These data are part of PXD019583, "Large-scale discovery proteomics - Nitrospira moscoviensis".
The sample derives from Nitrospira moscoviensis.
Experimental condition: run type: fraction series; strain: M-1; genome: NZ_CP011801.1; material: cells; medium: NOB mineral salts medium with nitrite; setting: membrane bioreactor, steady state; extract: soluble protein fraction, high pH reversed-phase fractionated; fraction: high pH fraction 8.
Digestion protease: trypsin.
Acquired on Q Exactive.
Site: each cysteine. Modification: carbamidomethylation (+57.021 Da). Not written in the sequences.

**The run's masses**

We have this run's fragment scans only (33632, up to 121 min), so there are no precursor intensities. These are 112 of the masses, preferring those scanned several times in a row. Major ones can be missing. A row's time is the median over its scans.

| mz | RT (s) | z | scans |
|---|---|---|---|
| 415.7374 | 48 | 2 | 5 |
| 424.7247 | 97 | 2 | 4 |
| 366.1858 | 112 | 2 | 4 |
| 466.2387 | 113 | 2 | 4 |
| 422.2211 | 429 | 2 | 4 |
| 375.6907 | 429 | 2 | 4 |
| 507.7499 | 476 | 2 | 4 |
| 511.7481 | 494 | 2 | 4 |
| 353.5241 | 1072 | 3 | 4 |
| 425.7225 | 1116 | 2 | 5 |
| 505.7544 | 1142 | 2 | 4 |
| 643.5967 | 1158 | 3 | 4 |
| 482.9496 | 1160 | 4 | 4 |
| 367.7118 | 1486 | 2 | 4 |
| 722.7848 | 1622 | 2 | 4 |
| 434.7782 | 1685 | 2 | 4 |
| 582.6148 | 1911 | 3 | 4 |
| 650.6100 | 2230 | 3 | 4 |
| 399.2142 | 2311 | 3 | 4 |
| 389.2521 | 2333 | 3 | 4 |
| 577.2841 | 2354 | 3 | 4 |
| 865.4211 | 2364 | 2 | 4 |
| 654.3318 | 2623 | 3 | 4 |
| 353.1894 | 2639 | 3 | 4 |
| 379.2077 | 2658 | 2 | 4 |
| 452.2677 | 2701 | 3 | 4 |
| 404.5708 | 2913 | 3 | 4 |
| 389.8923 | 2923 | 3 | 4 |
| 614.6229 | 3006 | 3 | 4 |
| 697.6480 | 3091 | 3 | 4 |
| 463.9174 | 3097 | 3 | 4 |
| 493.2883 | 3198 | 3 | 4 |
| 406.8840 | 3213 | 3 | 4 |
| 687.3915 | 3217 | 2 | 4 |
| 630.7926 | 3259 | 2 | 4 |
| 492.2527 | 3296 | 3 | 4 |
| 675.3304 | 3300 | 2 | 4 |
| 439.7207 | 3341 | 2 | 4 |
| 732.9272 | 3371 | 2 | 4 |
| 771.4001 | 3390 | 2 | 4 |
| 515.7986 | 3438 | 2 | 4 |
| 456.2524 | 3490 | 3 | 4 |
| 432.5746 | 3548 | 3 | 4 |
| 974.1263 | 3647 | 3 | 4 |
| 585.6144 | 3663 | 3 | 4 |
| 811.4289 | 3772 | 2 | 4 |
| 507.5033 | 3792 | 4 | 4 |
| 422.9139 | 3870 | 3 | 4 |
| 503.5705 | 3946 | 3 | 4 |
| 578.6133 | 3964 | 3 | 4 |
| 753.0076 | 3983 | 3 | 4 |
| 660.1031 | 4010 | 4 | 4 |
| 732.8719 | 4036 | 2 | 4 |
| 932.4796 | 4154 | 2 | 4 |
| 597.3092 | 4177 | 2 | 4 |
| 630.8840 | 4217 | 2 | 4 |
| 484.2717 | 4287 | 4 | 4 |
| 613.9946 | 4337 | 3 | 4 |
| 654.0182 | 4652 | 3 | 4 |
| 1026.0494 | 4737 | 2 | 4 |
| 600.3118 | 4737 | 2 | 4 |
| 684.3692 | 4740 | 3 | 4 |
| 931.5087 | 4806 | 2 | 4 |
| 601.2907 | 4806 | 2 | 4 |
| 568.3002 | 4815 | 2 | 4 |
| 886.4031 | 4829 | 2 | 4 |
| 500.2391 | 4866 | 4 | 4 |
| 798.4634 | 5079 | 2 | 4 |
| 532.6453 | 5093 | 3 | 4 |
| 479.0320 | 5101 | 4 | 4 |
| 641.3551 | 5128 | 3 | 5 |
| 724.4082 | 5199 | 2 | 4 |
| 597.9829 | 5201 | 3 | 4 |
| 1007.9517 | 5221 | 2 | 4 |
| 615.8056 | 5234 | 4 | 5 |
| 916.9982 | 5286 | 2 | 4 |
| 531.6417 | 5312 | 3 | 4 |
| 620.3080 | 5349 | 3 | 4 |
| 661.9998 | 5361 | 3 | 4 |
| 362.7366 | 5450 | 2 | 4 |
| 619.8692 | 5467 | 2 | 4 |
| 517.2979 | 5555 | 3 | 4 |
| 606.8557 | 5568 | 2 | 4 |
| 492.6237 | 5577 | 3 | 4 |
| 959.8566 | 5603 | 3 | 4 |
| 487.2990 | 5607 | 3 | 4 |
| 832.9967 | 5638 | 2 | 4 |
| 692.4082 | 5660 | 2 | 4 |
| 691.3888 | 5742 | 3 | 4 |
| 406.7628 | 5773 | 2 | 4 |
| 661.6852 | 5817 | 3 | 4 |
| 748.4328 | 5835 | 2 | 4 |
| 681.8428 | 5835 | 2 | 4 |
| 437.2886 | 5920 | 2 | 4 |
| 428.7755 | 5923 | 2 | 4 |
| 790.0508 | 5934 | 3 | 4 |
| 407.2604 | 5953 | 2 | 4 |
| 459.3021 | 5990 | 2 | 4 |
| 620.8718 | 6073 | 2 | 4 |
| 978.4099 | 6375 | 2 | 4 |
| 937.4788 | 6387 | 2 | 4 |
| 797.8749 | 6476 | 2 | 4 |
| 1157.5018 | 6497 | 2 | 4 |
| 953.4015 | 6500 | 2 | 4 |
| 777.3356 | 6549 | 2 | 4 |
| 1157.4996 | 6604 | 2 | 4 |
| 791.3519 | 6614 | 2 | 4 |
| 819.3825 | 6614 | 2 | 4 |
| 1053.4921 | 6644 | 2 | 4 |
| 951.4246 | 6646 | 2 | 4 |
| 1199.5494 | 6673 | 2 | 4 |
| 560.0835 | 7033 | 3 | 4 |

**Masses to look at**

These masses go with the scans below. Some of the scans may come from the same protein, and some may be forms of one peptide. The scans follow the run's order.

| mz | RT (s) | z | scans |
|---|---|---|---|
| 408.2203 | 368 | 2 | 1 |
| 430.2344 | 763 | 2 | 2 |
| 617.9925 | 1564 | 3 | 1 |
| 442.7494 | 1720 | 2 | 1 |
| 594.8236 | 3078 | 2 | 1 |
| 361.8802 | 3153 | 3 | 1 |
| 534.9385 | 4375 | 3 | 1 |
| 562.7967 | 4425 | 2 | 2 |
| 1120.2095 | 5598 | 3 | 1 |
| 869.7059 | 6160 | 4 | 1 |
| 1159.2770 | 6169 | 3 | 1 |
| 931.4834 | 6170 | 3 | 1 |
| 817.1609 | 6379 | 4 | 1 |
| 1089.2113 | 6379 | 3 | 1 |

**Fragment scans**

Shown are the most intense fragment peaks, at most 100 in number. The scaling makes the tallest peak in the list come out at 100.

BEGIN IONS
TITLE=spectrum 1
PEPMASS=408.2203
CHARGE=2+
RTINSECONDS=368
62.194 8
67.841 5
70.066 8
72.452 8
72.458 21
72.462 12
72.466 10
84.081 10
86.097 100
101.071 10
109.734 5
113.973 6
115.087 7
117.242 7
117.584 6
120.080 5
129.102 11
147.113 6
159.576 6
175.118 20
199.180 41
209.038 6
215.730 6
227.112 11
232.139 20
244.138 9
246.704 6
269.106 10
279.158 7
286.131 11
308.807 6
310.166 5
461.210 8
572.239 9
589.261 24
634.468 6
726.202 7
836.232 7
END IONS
Peptide matches:
* LIQNDGR 95%
From: Glucose-6-phosphate 1-dehydrogenase (zwf1, A0A0K2GB65)
Peak annotations:
ion	m/z
y1 +R	175.118
y2 +G	232.139
y4 +ND	461.210
y5 +Q	589.261
y5-NH3	572.239
y5-H2O++	286.131
a2	199.180
immonium L/I	86.097
immonium Q	101.071

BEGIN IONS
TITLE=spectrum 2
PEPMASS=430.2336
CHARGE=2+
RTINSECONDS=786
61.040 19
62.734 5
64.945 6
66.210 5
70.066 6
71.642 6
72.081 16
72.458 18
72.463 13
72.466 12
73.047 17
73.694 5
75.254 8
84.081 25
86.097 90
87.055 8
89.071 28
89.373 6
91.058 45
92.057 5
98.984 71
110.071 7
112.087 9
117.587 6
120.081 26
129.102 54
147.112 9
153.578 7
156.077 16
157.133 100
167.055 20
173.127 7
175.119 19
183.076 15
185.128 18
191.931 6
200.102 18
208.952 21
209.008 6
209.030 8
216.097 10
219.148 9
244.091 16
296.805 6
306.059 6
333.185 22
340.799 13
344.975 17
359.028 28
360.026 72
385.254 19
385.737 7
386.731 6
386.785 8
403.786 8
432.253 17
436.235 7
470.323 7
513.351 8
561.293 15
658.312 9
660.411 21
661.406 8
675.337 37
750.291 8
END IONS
Peptide matches:
* AINEVTGR 99%
From: Glucose-6-phosphate 1-dehydrogenase (zwf1, A0A0K2GB65)
Peak annotations:
ion	m/z
y1 +R	175.119
y3 +TG	333.185
y4 +V	432.253
y5 +E	561.293
y6 +N	675.337
b2 +AI	185.128
y6-NH3	658.312
a2	157.133
immonium V	72.081
immonium L/I	86.097
immonium N	87.055
immonium R-NH3	112.087

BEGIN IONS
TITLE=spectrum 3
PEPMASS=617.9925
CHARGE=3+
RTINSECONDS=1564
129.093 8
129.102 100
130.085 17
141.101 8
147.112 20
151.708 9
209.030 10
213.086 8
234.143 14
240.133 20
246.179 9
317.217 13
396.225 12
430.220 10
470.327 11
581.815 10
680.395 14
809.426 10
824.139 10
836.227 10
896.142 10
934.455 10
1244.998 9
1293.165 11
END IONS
Peptide matches:
* EKGVKPDSTTETYVAVK 90%
From: Glucose-6-phosphate 1-dehydrogenase (zwf1, A0A0K2GB65)
Peak annotations:
ion	m/z
y1 +K	147.112
y2 +V	246.179
y3 +A	317.217
y6 +TYV	680.395
y7 +E	809.426
y1-H2O	129.102
y1-NH3	130.085
b2-H2O	240.133
b4-H2O	396.225

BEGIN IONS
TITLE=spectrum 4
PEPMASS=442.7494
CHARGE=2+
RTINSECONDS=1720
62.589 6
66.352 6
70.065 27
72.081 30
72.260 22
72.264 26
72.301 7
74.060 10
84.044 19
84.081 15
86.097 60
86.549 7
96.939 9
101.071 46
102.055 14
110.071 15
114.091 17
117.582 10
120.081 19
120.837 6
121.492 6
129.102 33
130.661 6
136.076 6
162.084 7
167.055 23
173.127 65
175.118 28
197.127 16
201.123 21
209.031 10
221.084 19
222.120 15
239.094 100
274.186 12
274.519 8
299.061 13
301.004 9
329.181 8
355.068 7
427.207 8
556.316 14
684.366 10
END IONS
Peptide matches:
* SLQLPGNR 99%
From: Glucose-6-phosphate 1-dehydrogenase (zwf1, A0A0K2GB65)
Peak annotations:
ion	m/z
y1 +R	175.118
y4++ +PGN	222.120
y5 +L	556.316
y6 +Q	684.366
b2 +SL	201.123
b3 +Q	329.181
a2	173.127
immonium P	70.065
immonium Q-NH3	84.044
immonium L/I	86.097
immonium Q	101.071

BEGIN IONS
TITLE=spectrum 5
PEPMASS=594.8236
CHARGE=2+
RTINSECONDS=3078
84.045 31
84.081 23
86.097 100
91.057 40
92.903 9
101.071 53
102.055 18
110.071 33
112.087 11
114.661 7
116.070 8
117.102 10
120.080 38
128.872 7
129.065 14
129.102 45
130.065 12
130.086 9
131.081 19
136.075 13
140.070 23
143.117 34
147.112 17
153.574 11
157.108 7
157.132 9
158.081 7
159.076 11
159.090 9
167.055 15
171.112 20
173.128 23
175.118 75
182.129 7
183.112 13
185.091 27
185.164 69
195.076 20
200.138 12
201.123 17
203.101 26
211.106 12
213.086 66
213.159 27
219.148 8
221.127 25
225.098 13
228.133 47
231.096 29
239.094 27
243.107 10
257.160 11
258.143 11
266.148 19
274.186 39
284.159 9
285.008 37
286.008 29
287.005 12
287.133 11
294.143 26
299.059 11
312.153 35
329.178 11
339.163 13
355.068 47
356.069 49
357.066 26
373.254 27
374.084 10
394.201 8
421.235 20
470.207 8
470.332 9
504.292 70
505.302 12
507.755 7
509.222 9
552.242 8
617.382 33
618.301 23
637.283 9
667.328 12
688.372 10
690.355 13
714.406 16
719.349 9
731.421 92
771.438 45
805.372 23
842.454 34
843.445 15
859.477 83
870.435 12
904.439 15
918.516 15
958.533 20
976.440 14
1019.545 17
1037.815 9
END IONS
Peptide matches:
* ETVQNLMVVR 99%
From: Glucose-6-phosphate 1-dehydrogenase (zwf1, A0A0K2GB65)
Peak annotations:
ion	m/z
y1 +R	175.118
y2 +V	274.186
y3 +V	373.254
y4 +M	504.292
y5 +L	617.382
y6 +N	731.421
y7 +Q	859.477
b2 +ET	231.096
y1-H2O	157.108
y2-NH3	257.160
y7-NH3	842.454
b2-H2O	213.086
b3-H2O	312.153
a1	102.055
a2	203.101
int. TVQ	329.178
immonium E-H2O	84.045
immonium L/I	86.097
immonium Q	101.071
immonium R-NH3	112.087

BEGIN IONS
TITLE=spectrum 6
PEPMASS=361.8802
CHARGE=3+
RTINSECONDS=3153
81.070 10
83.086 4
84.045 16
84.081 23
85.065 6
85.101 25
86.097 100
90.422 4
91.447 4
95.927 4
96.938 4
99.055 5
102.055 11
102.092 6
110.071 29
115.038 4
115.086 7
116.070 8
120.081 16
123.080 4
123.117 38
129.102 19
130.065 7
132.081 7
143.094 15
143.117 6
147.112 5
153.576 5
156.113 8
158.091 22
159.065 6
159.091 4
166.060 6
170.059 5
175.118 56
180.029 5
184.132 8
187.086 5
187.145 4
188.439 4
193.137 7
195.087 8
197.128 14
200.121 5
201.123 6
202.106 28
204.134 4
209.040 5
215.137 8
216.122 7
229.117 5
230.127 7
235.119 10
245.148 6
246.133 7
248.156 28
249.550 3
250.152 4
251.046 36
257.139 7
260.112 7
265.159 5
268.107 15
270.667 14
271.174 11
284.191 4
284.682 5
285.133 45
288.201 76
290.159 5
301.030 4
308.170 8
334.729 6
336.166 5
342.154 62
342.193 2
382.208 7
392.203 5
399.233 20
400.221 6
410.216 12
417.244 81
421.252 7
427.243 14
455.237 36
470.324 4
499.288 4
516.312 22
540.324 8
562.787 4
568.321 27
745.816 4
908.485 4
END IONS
Peptide matches:
* FHGLLVELR 99%
From: Response regulatory domain-containing protein (NITMOv2_4041, A0A0K2GHK2)
Peak annotations:
ion	m/z
y1 +R	175.118
y2 +L	288.201
y3 +E	417.244
y4 +V	516.312
b2 +FH	285.133
b3 +G	342.154
b4 +L	455.237
b5 +L	568.321
y1-NH3	158.091
y2-NH3	271.174
y3-H2O	399.233
y3-NH3	400.221
y3-H2O++	200.121
y4-NH3	499.288
a2	257.139
a4	427.243
a5	540.324
int. HG	195.087
int. VE-CO	201.123
int. VE	229.117
int. HGL	308.170
int. HGLL	421.252
immonium E-H2O	84.045
immonium L/I	86.097
immonium E	102.055
immonium H	110.071
immonium F	120.081

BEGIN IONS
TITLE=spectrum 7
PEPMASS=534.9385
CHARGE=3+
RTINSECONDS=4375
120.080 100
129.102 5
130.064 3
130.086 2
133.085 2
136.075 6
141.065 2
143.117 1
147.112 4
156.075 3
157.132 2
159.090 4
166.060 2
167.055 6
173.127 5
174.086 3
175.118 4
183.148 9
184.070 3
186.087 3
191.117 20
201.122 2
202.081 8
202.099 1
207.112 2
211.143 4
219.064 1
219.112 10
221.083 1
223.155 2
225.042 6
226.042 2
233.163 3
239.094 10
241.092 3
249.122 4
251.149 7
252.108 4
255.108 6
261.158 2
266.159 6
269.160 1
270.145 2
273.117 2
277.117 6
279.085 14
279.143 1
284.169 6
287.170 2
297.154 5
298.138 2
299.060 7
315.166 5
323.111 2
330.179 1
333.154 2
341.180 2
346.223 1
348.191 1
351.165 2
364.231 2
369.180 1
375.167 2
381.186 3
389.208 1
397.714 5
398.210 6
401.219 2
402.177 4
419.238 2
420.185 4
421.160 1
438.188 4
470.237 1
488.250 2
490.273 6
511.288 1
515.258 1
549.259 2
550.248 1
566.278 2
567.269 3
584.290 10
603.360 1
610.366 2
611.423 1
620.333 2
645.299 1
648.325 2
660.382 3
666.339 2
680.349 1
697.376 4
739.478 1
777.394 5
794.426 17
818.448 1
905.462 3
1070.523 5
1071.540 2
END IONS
Peptide matches:
* FANSIFEPIWNHK 99%
From: Glucose-6-phosphate 1-dehydrogenase (zwf1, A0A0K2GB65)
Peak annotations:
ion	m/z
y1 +K	147.112
y2 +H	284.169
y3 +N	398.210
y4 +W	584.290
y5 +I	697.376
y6 +P	794.426
y6++	397.714
y8 +FE	1070.523
b2 +FA	219.112
b3 +N	333.154
b4 +S	420.185
y1-H2O	129.102
y1-NH3	130.086
y2-H2O	266.159
y3-NH3	381.186
y4-H2O	566.278
y4-NH3	567.269
y6-NH3	777.394
y6-NH3++	389.208
y7-H2O	905.462
b4-H2O	402.177
b5-H2O	515.258
a2	191.117
int. SI-CO	173.127
int. NS-CO	174.086
int. PI-CO	183.148
int. NS-H2O	184.070
int. AN	186.087
int. SI	201.122
int. NS	202.081
int. PI	211.143
int. IF-CO	233.163
int. FE-CO	249.122
int. NH	252.108
int. ANS-H2O	255.108
int. IF	261.158
int. ANS	273.117
int. FE	277.117
int. NSI-H2O	297.154
int. NSI	315.166
int. SIF-H2O	330.179
int. SIF	348.191
int. WNH	438.188
int. PIWNH	648.325
immonium F	120.080
immonium W	159.090

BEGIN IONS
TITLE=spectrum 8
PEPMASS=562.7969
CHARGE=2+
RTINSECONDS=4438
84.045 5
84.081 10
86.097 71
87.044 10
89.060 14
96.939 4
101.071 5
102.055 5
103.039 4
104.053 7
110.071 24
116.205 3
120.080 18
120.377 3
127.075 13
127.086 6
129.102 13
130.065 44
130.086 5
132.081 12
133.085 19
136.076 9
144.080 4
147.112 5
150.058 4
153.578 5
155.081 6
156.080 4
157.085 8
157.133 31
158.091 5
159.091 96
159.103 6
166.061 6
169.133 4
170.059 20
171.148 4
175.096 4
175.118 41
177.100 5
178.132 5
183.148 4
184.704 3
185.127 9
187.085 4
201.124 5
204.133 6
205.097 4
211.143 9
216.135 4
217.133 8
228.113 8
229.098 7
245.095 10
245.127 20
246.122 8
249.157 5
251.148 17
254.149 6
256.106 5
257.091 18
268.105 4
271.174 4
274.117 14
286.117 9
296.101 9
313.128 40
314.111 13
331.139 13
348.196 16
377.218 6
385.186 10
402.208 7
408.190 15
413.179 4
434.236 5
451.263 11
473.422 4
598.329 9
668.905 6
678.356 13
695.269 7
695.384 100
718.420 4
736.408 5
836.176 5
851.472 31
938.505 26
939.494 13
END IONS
Peptide matches:
* WSGVPFYLR 99%
From: Glucose-6-phosphate 1-dehydrogenase (zwf1, A0A0K2GB65)
Peak annotations:
ion	m/z
y1 +R	175.118
y3 +YL	451.263
y4 +F	598.329
y5 +P	695.384
y5++	348.196
y7 +GV	851.472
y8 +S	938.505
b2 +WS	274.117
b3 +G	331.139
y1-NH3	158.091
y2-NH3	271.174
y3-NH3	434.236
y5-NH3	678.356
b2-H2O	256.106
b3-H2O	313.128
a2	246.122
int. PF-CO	217.133
int. PF	245.127
int. GVP	254.149
int. PFY	408.190
immonium L/I	86.097
immonium F	120.080
immonium Y	136.076
immonium W	159.091

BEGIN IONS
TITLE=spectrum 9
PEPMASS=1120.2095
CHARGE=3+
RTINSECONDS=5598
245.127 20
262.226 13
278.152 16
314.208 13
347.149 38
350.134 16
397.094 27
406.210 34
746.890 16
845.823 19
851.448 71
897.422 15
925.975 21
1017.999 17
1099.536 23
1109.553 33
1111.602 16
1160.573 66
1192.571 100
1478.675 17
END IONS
Peptide matches: no confident match

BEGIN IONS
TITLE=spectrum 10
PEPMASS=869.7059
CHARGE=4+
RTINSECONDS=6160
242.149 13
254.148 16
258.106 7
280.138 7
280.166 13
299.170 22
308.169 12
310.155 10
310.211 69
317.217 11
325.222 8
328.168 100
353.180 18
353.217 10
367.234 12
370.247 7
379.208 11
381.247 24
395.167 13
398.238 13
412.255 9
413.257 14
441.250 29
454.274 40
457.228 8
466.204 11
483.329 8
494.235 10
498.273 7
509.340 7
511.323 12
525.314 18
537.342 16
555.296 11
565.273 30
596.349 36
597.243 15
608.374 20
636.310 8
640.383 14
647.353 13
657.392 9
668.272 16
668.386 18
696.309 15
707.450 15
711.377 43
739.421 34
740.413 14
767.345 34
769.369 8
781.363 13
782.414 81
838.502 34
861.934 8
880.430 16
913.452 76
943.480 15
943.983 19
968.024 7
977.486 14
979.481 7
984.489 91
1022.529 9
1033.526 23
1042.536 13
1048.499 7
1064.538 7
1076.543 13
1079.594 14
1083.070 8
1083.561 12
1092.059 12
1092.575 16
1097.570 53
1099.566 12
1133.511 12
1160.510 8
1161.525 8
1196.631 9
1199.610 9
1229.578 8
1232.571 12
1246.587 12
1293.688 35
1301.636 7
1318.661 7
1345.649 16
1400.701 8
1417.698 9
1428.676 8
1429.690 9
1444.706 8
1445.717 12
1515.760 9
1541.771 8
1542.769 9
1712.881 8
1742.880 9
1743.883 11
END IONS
Peptide matches:
* MPVLGGLAVLQEMNERFPTVPVIAMADAAHVAK 99%
From: Response regulatory domain-containing protein (NITMOv2_4041, A0A0K2GHK2)
Peak annotations:
ion	m/z
y3 +VAK	317.217
y4 +H	454.274
y5 +A	525.314
y6 +A	596.349
y7 +D	711.377
y8 +A	782.414
y9 +M	913.452
y9++	457.228
y10 +A	984.489
y11 +I	1097.570
y12 +V	1196.631
y13 +P	1293.688
y13++	647.353
b3 +MPV	328.168
b4 +L	441.250
b5 +G	498.273
b6 +G	555.296
b7 +L	668.386
b8 +A	739.421
b17++	943.480
b19++ +PT	1042.536
b20++ +V	1092.059
b3-H2O	310.155
b19-H2O++	1033.526
b20-H2O++	1083.070
b20-NH3++	1083.561
a4	413.257
a7	640.383
int. LQ	242.149
int. QE	258.106
int. AAH	280.138
int. GGLA	299.170
int. AHV	308.169
int. PVL	310.211
int. PVLG	367.234
int. AAHV	379.208
int. PVIA	381.247
int. DAAH	395.167
int. AVLQ	412.255
b17++ M+1	943.983

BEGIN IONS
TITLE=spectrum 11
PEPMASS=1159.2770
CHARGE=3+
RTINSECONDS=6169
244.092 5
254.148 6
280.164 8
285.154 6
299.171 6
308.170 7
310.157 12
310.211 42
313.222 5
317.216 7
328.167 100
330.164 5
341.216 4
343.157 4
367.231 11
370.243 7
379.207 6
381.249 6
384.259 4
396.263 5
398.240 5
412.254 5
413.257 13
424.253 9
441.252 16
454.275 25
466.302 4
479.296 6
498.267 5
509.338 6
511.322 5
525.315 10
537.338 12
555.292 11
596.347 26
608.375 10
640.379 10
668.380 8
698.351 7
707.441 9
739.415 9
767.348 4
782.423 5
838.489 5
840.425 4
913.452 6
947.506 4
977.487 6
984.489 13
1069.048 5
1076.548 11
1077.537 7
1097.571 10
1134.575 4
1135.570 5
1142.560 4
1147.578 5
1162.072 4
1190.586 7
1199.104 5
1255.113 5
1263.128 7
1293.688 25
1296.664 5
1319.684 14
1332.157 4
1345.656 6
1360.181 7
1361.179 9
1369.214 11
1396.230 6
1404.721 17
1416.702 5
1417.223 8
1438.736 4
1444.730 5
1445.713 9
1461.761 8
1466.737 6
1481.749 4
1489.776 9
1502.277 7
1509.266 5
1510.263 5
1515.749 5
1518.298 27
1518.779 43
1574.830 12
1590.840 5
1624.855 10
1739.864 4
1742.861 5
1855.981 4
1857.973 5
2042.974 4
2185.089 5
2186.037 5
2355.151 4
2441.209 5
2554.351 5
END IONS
Same neutral mass as scan 10, in a different charge state and at about the same time. The peaks in common include scan 10's y4, y5, y6, y8, y9, y10, y11 and y13.
Peptide matches:
* MPVLGGLAVLQEMNERFPTVPVIAMADAAHVAK 99%
From: Response regulatory domain-containing protein (NITMOv2_4041, A0A0K2GHK2)
Peak annotations:
ion	m/z
y3 +VAK	317.216
y4 +H	454.275
y5 +A	525.315
y6 +A	596.347
y8 +AD	782.423
y9 +M	913.452
y10 +A	984.489
y11 +I	1097.571
y13 +PV	1293.688
y16 +PTV	1590.840
y18++ +RF	947.506
y20++ +NE	1069.048
y21++ +M	1134.575
y22++ +E	1199.104
y23++ +Q	1263.128
y24++ +L	1319.684
y25++ +V	1369.214
y26++ +A	1404.721
y28++ +GL	1489.776
y29++ +G	1518.298
y30++ +L	1574.830
b3 +MPV	328.167
b4 +L	441.252
b5 +G	498.267
b6 +G	555.292
b7 +L	668.380
b8 +A	739.415
b9 +V	838.489
y22-NH3++	1190.586
y25-H2O++	1360.181
y26-NH3++	1396.230
y29-H2O++	1509.266
b3-H2O	310.157
a4	413.257
a7	640.379
int. NE	244.092
int. GGLA	299.171
int. AHV	308.170
int. PVL	310.211
int. VLQ	341.216
int. PVLG	367.231
int. AAHV	379.207
int. PVIA	381.249
int. AVLQ	412.254
int. PVLGG	424.253
int. PVLGGL	537.338

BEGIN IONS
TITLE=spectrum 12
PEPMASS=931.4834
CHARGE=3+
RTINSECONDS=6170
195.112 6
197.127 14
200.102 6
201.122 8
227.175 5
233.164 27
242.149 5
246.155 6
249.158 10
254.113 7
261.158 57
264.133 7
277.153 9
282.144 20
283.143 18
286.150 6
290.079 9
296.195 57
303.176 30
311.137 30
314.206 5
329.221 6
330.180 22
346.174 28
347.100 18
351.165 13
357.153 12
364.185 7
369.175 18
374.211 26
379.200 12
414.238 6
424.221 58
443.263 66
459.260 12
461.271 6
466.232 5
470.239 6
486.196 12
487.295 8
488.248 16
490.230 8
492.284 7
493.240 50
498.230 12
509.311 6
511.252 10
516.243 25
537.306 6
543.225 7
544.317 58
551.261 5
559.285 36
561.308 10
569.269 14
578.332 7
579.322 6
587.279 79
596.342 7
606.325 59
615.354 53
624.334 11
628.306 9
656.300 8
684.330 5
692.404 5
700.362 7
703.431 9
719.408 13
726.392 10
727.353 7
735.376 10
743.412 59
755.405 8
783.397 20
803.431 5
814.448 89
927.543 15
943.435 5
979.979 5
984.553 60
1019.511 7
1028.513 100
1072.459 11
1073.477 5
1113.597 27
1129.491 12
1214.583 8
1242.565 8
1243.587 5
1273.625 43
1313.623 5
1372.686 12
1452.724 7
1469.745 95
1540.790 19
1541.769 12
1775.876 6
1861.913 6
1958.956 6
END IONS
Peptide matches:
* IFYLSIPPSSFAPVCEGLAQAGLAGAR 99%
From: Glucose-6-phosphate 1-dehydrogenase (zwf1, A0A0K2GB65)
Peak annotations:
ion	m/z
y2 +AR	246.155
y3 +G	303.176
y4 +A	374.211
y5 +L	487.295
y6 +G	544.317
y7 +A	615.354
y8 +Q	743.412
y9 +A	814.448
y11 +GL	984.553
y12 +E	1113.597
y13 +C	1273.625
y14 +V	1372.686
y15 +P	1469.745
y15++	735.376
y16 +A	1540.790
y19 +SSF	1861.913
y20 +P	1958.956
y20++	979.979
y21++ +P	1028.513
b2 +IF	261.158
b3 +Y	424.221
b4 +L	537.306
b5 +S	624.334
y3-NH3	286.150
y8-NH3	726.392
y13-H2O++	628.306
y15-NH3	1452.724
y21-H2O++	1019.511
b5-H2O	606.325
b6-H2O	719.408
a2	233.164
a4	509.311
a5	596.342
int. PP	195.112
int. PV	197.127
int. AQ	200.102
int. LS	201.122
int. GLA	242.149
int. YL-CO	249.158
int. PPS-H2O	264.133
int. YL	277.153
int. PPS	282.144
int. FY-CO	283.143
int. CE	290.079
int. LSI-H2O	296.195
int. FY	311.137
int. LSI	314.206
int. YLS-H2O	346.174
int. CEG	347.100
int. YLS	364.185
int. PPSS	369.175
int. PVCE	486.196
int. PSSFA	490.230
int. FYLS	511.252
int. PPSSF	516.243
int. PPSSFA	587.279
int. PVCEGL	656.300

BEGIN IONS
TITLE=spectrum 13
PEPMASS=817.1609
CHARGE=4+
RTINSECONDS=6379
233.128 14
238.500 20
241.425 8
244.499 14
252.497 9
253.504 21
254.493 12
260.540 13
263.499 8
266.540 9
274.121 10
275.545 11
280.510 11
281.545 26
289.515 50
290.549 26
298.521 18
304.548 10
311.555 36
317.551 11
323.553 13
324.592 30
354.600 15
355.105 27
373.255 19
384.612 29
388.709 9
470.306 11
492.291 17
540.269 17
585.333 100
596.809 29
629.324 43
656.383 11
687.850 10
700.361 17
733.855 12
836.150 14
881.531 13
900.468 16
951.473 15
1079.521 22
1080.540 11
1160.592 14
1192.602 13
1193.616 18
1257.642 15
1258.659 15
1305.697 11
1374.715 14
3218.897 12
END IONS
Peptide matches:
* DMVQNHLLQLLCLVAMEPPYSLDPDVVR 90%
From: Glucose-6-phosphate 1-dehydrogenase (zwf1, A0A0K2GB65)
Peak annotations:
ion	m/z
y3 +VVR	373.255
y5 +PD	585.333
y6 +D	700.361
y8 +SL	900.468
y10 +PY	1160.592
y11 +P	1257.642
y11++	629.324
b8	951.473
b9 +Q	1079.521
b9++	540.269
b10 +L	1192.602
b10++	596.809
b11 +L	1305.697
int. HLLQ	492.291
b10 M+1	1193.616

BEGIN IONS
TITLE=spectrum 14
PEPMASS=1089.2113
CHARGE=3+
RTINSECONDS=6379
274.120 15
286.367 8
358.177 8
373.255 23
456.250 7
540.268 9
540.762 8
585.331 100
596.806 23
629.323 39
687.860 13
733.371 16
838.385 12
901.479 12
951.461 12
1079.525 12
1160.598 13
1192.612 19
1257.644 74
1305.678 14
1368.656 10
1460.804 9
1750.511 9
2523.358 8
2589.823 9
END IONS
Same neutral mass as scan 13, at another charge and at about the same time. The peaks in common include that scan's b10, b10++, b11, y3, y5, y10, y11 and y11++.
Peptide matches:
* DMVQNHLLQLLCLVAMEPPYSLDPDVVR 90%
From: Glucose-6-phosphate 1-dehydrogenase (zwf1, A0A0K2GB65)
Peak annotations:
ion	m/z
y3 +VVR	373.255
y5 +PD	585.331
y10	1160.598
y11 +P	1257.644
y11++	629.323
b7	838.385
b8 +L	951.461
b9 +Q	1079.525
b9++	540.268
b10 +L	1192.612
b10++	596.806
b11 +L	1305.678
b12++ +C	733.371
y12-H2O	1368.656
y22-H2O	2523.358
int. LC	274.120
int. PPY	358.177

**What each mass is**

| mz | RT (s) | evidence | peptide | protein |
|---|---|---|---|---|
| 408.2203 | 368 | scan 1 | LIQNDGR | zwf1 |
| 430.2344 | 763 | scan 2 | AINEVTGR | zwf1 |
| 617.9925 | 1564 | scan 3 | EKGVKPDSTTETYVAVK | zwf1 |
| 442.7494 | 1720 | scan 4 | SLQLPGNR | zwf1 |
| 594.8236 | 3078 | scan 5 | ETVQNLMVVR | zwf1 |
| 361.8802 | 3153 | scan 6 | FHGLLVELR | Response regulatory domain-containing protein (A0A0K2GHK2) |
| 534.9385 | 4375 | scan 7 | FANSIFEPIWNHK | zwf1 |
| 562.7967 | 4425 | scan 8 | WSGVPFYLR | zwf1 |
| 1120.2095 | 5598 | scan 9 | unassigned | - |
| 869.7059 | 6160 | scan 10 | MPVLGGLAVLQEMNERFPTVPVIAMADAAHVAK | Response regulatory domain-containing protein (A0A0K2GHK2) |
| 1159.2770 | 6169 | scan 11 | MPVLGGLAVLQEMNERFPTVPVIAMADAAHVAK | Response regulatory domain-containing protein (A0A0K2GHK2) |
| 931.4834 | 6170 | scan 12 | IFYLSIPPSSFAPVCEGLAQAGLAGAR | zwf1 |
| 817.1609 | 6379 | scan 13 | DMVQNHLLQLLCLVAMEPPYSLDPDVVR | zwf1 |
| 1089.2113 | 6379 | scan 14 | DMVQNHLLQLLCLVAMEPPYSLDPDVVR | zwf1 |

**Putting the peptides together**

- Scans 1, 2, 3, 4, 5, 7, 8, 12, 13 and 14: 9 peptides of Glucose-6-phosphate 1-dehydrogenase (zwf1, A0A0K2GB65). These scans cover residues 125-159, 183-190, 207-229, 259-286, 329-345, 353-361 and 503-509 of its 514 residues.
- Scans 6, 10 and 11: 2 peptides of Response regulatory domain-containing protein (NITMOv2_4041, A0A0K2GHK2). These scans cover residues 106-147 of its 183 residues.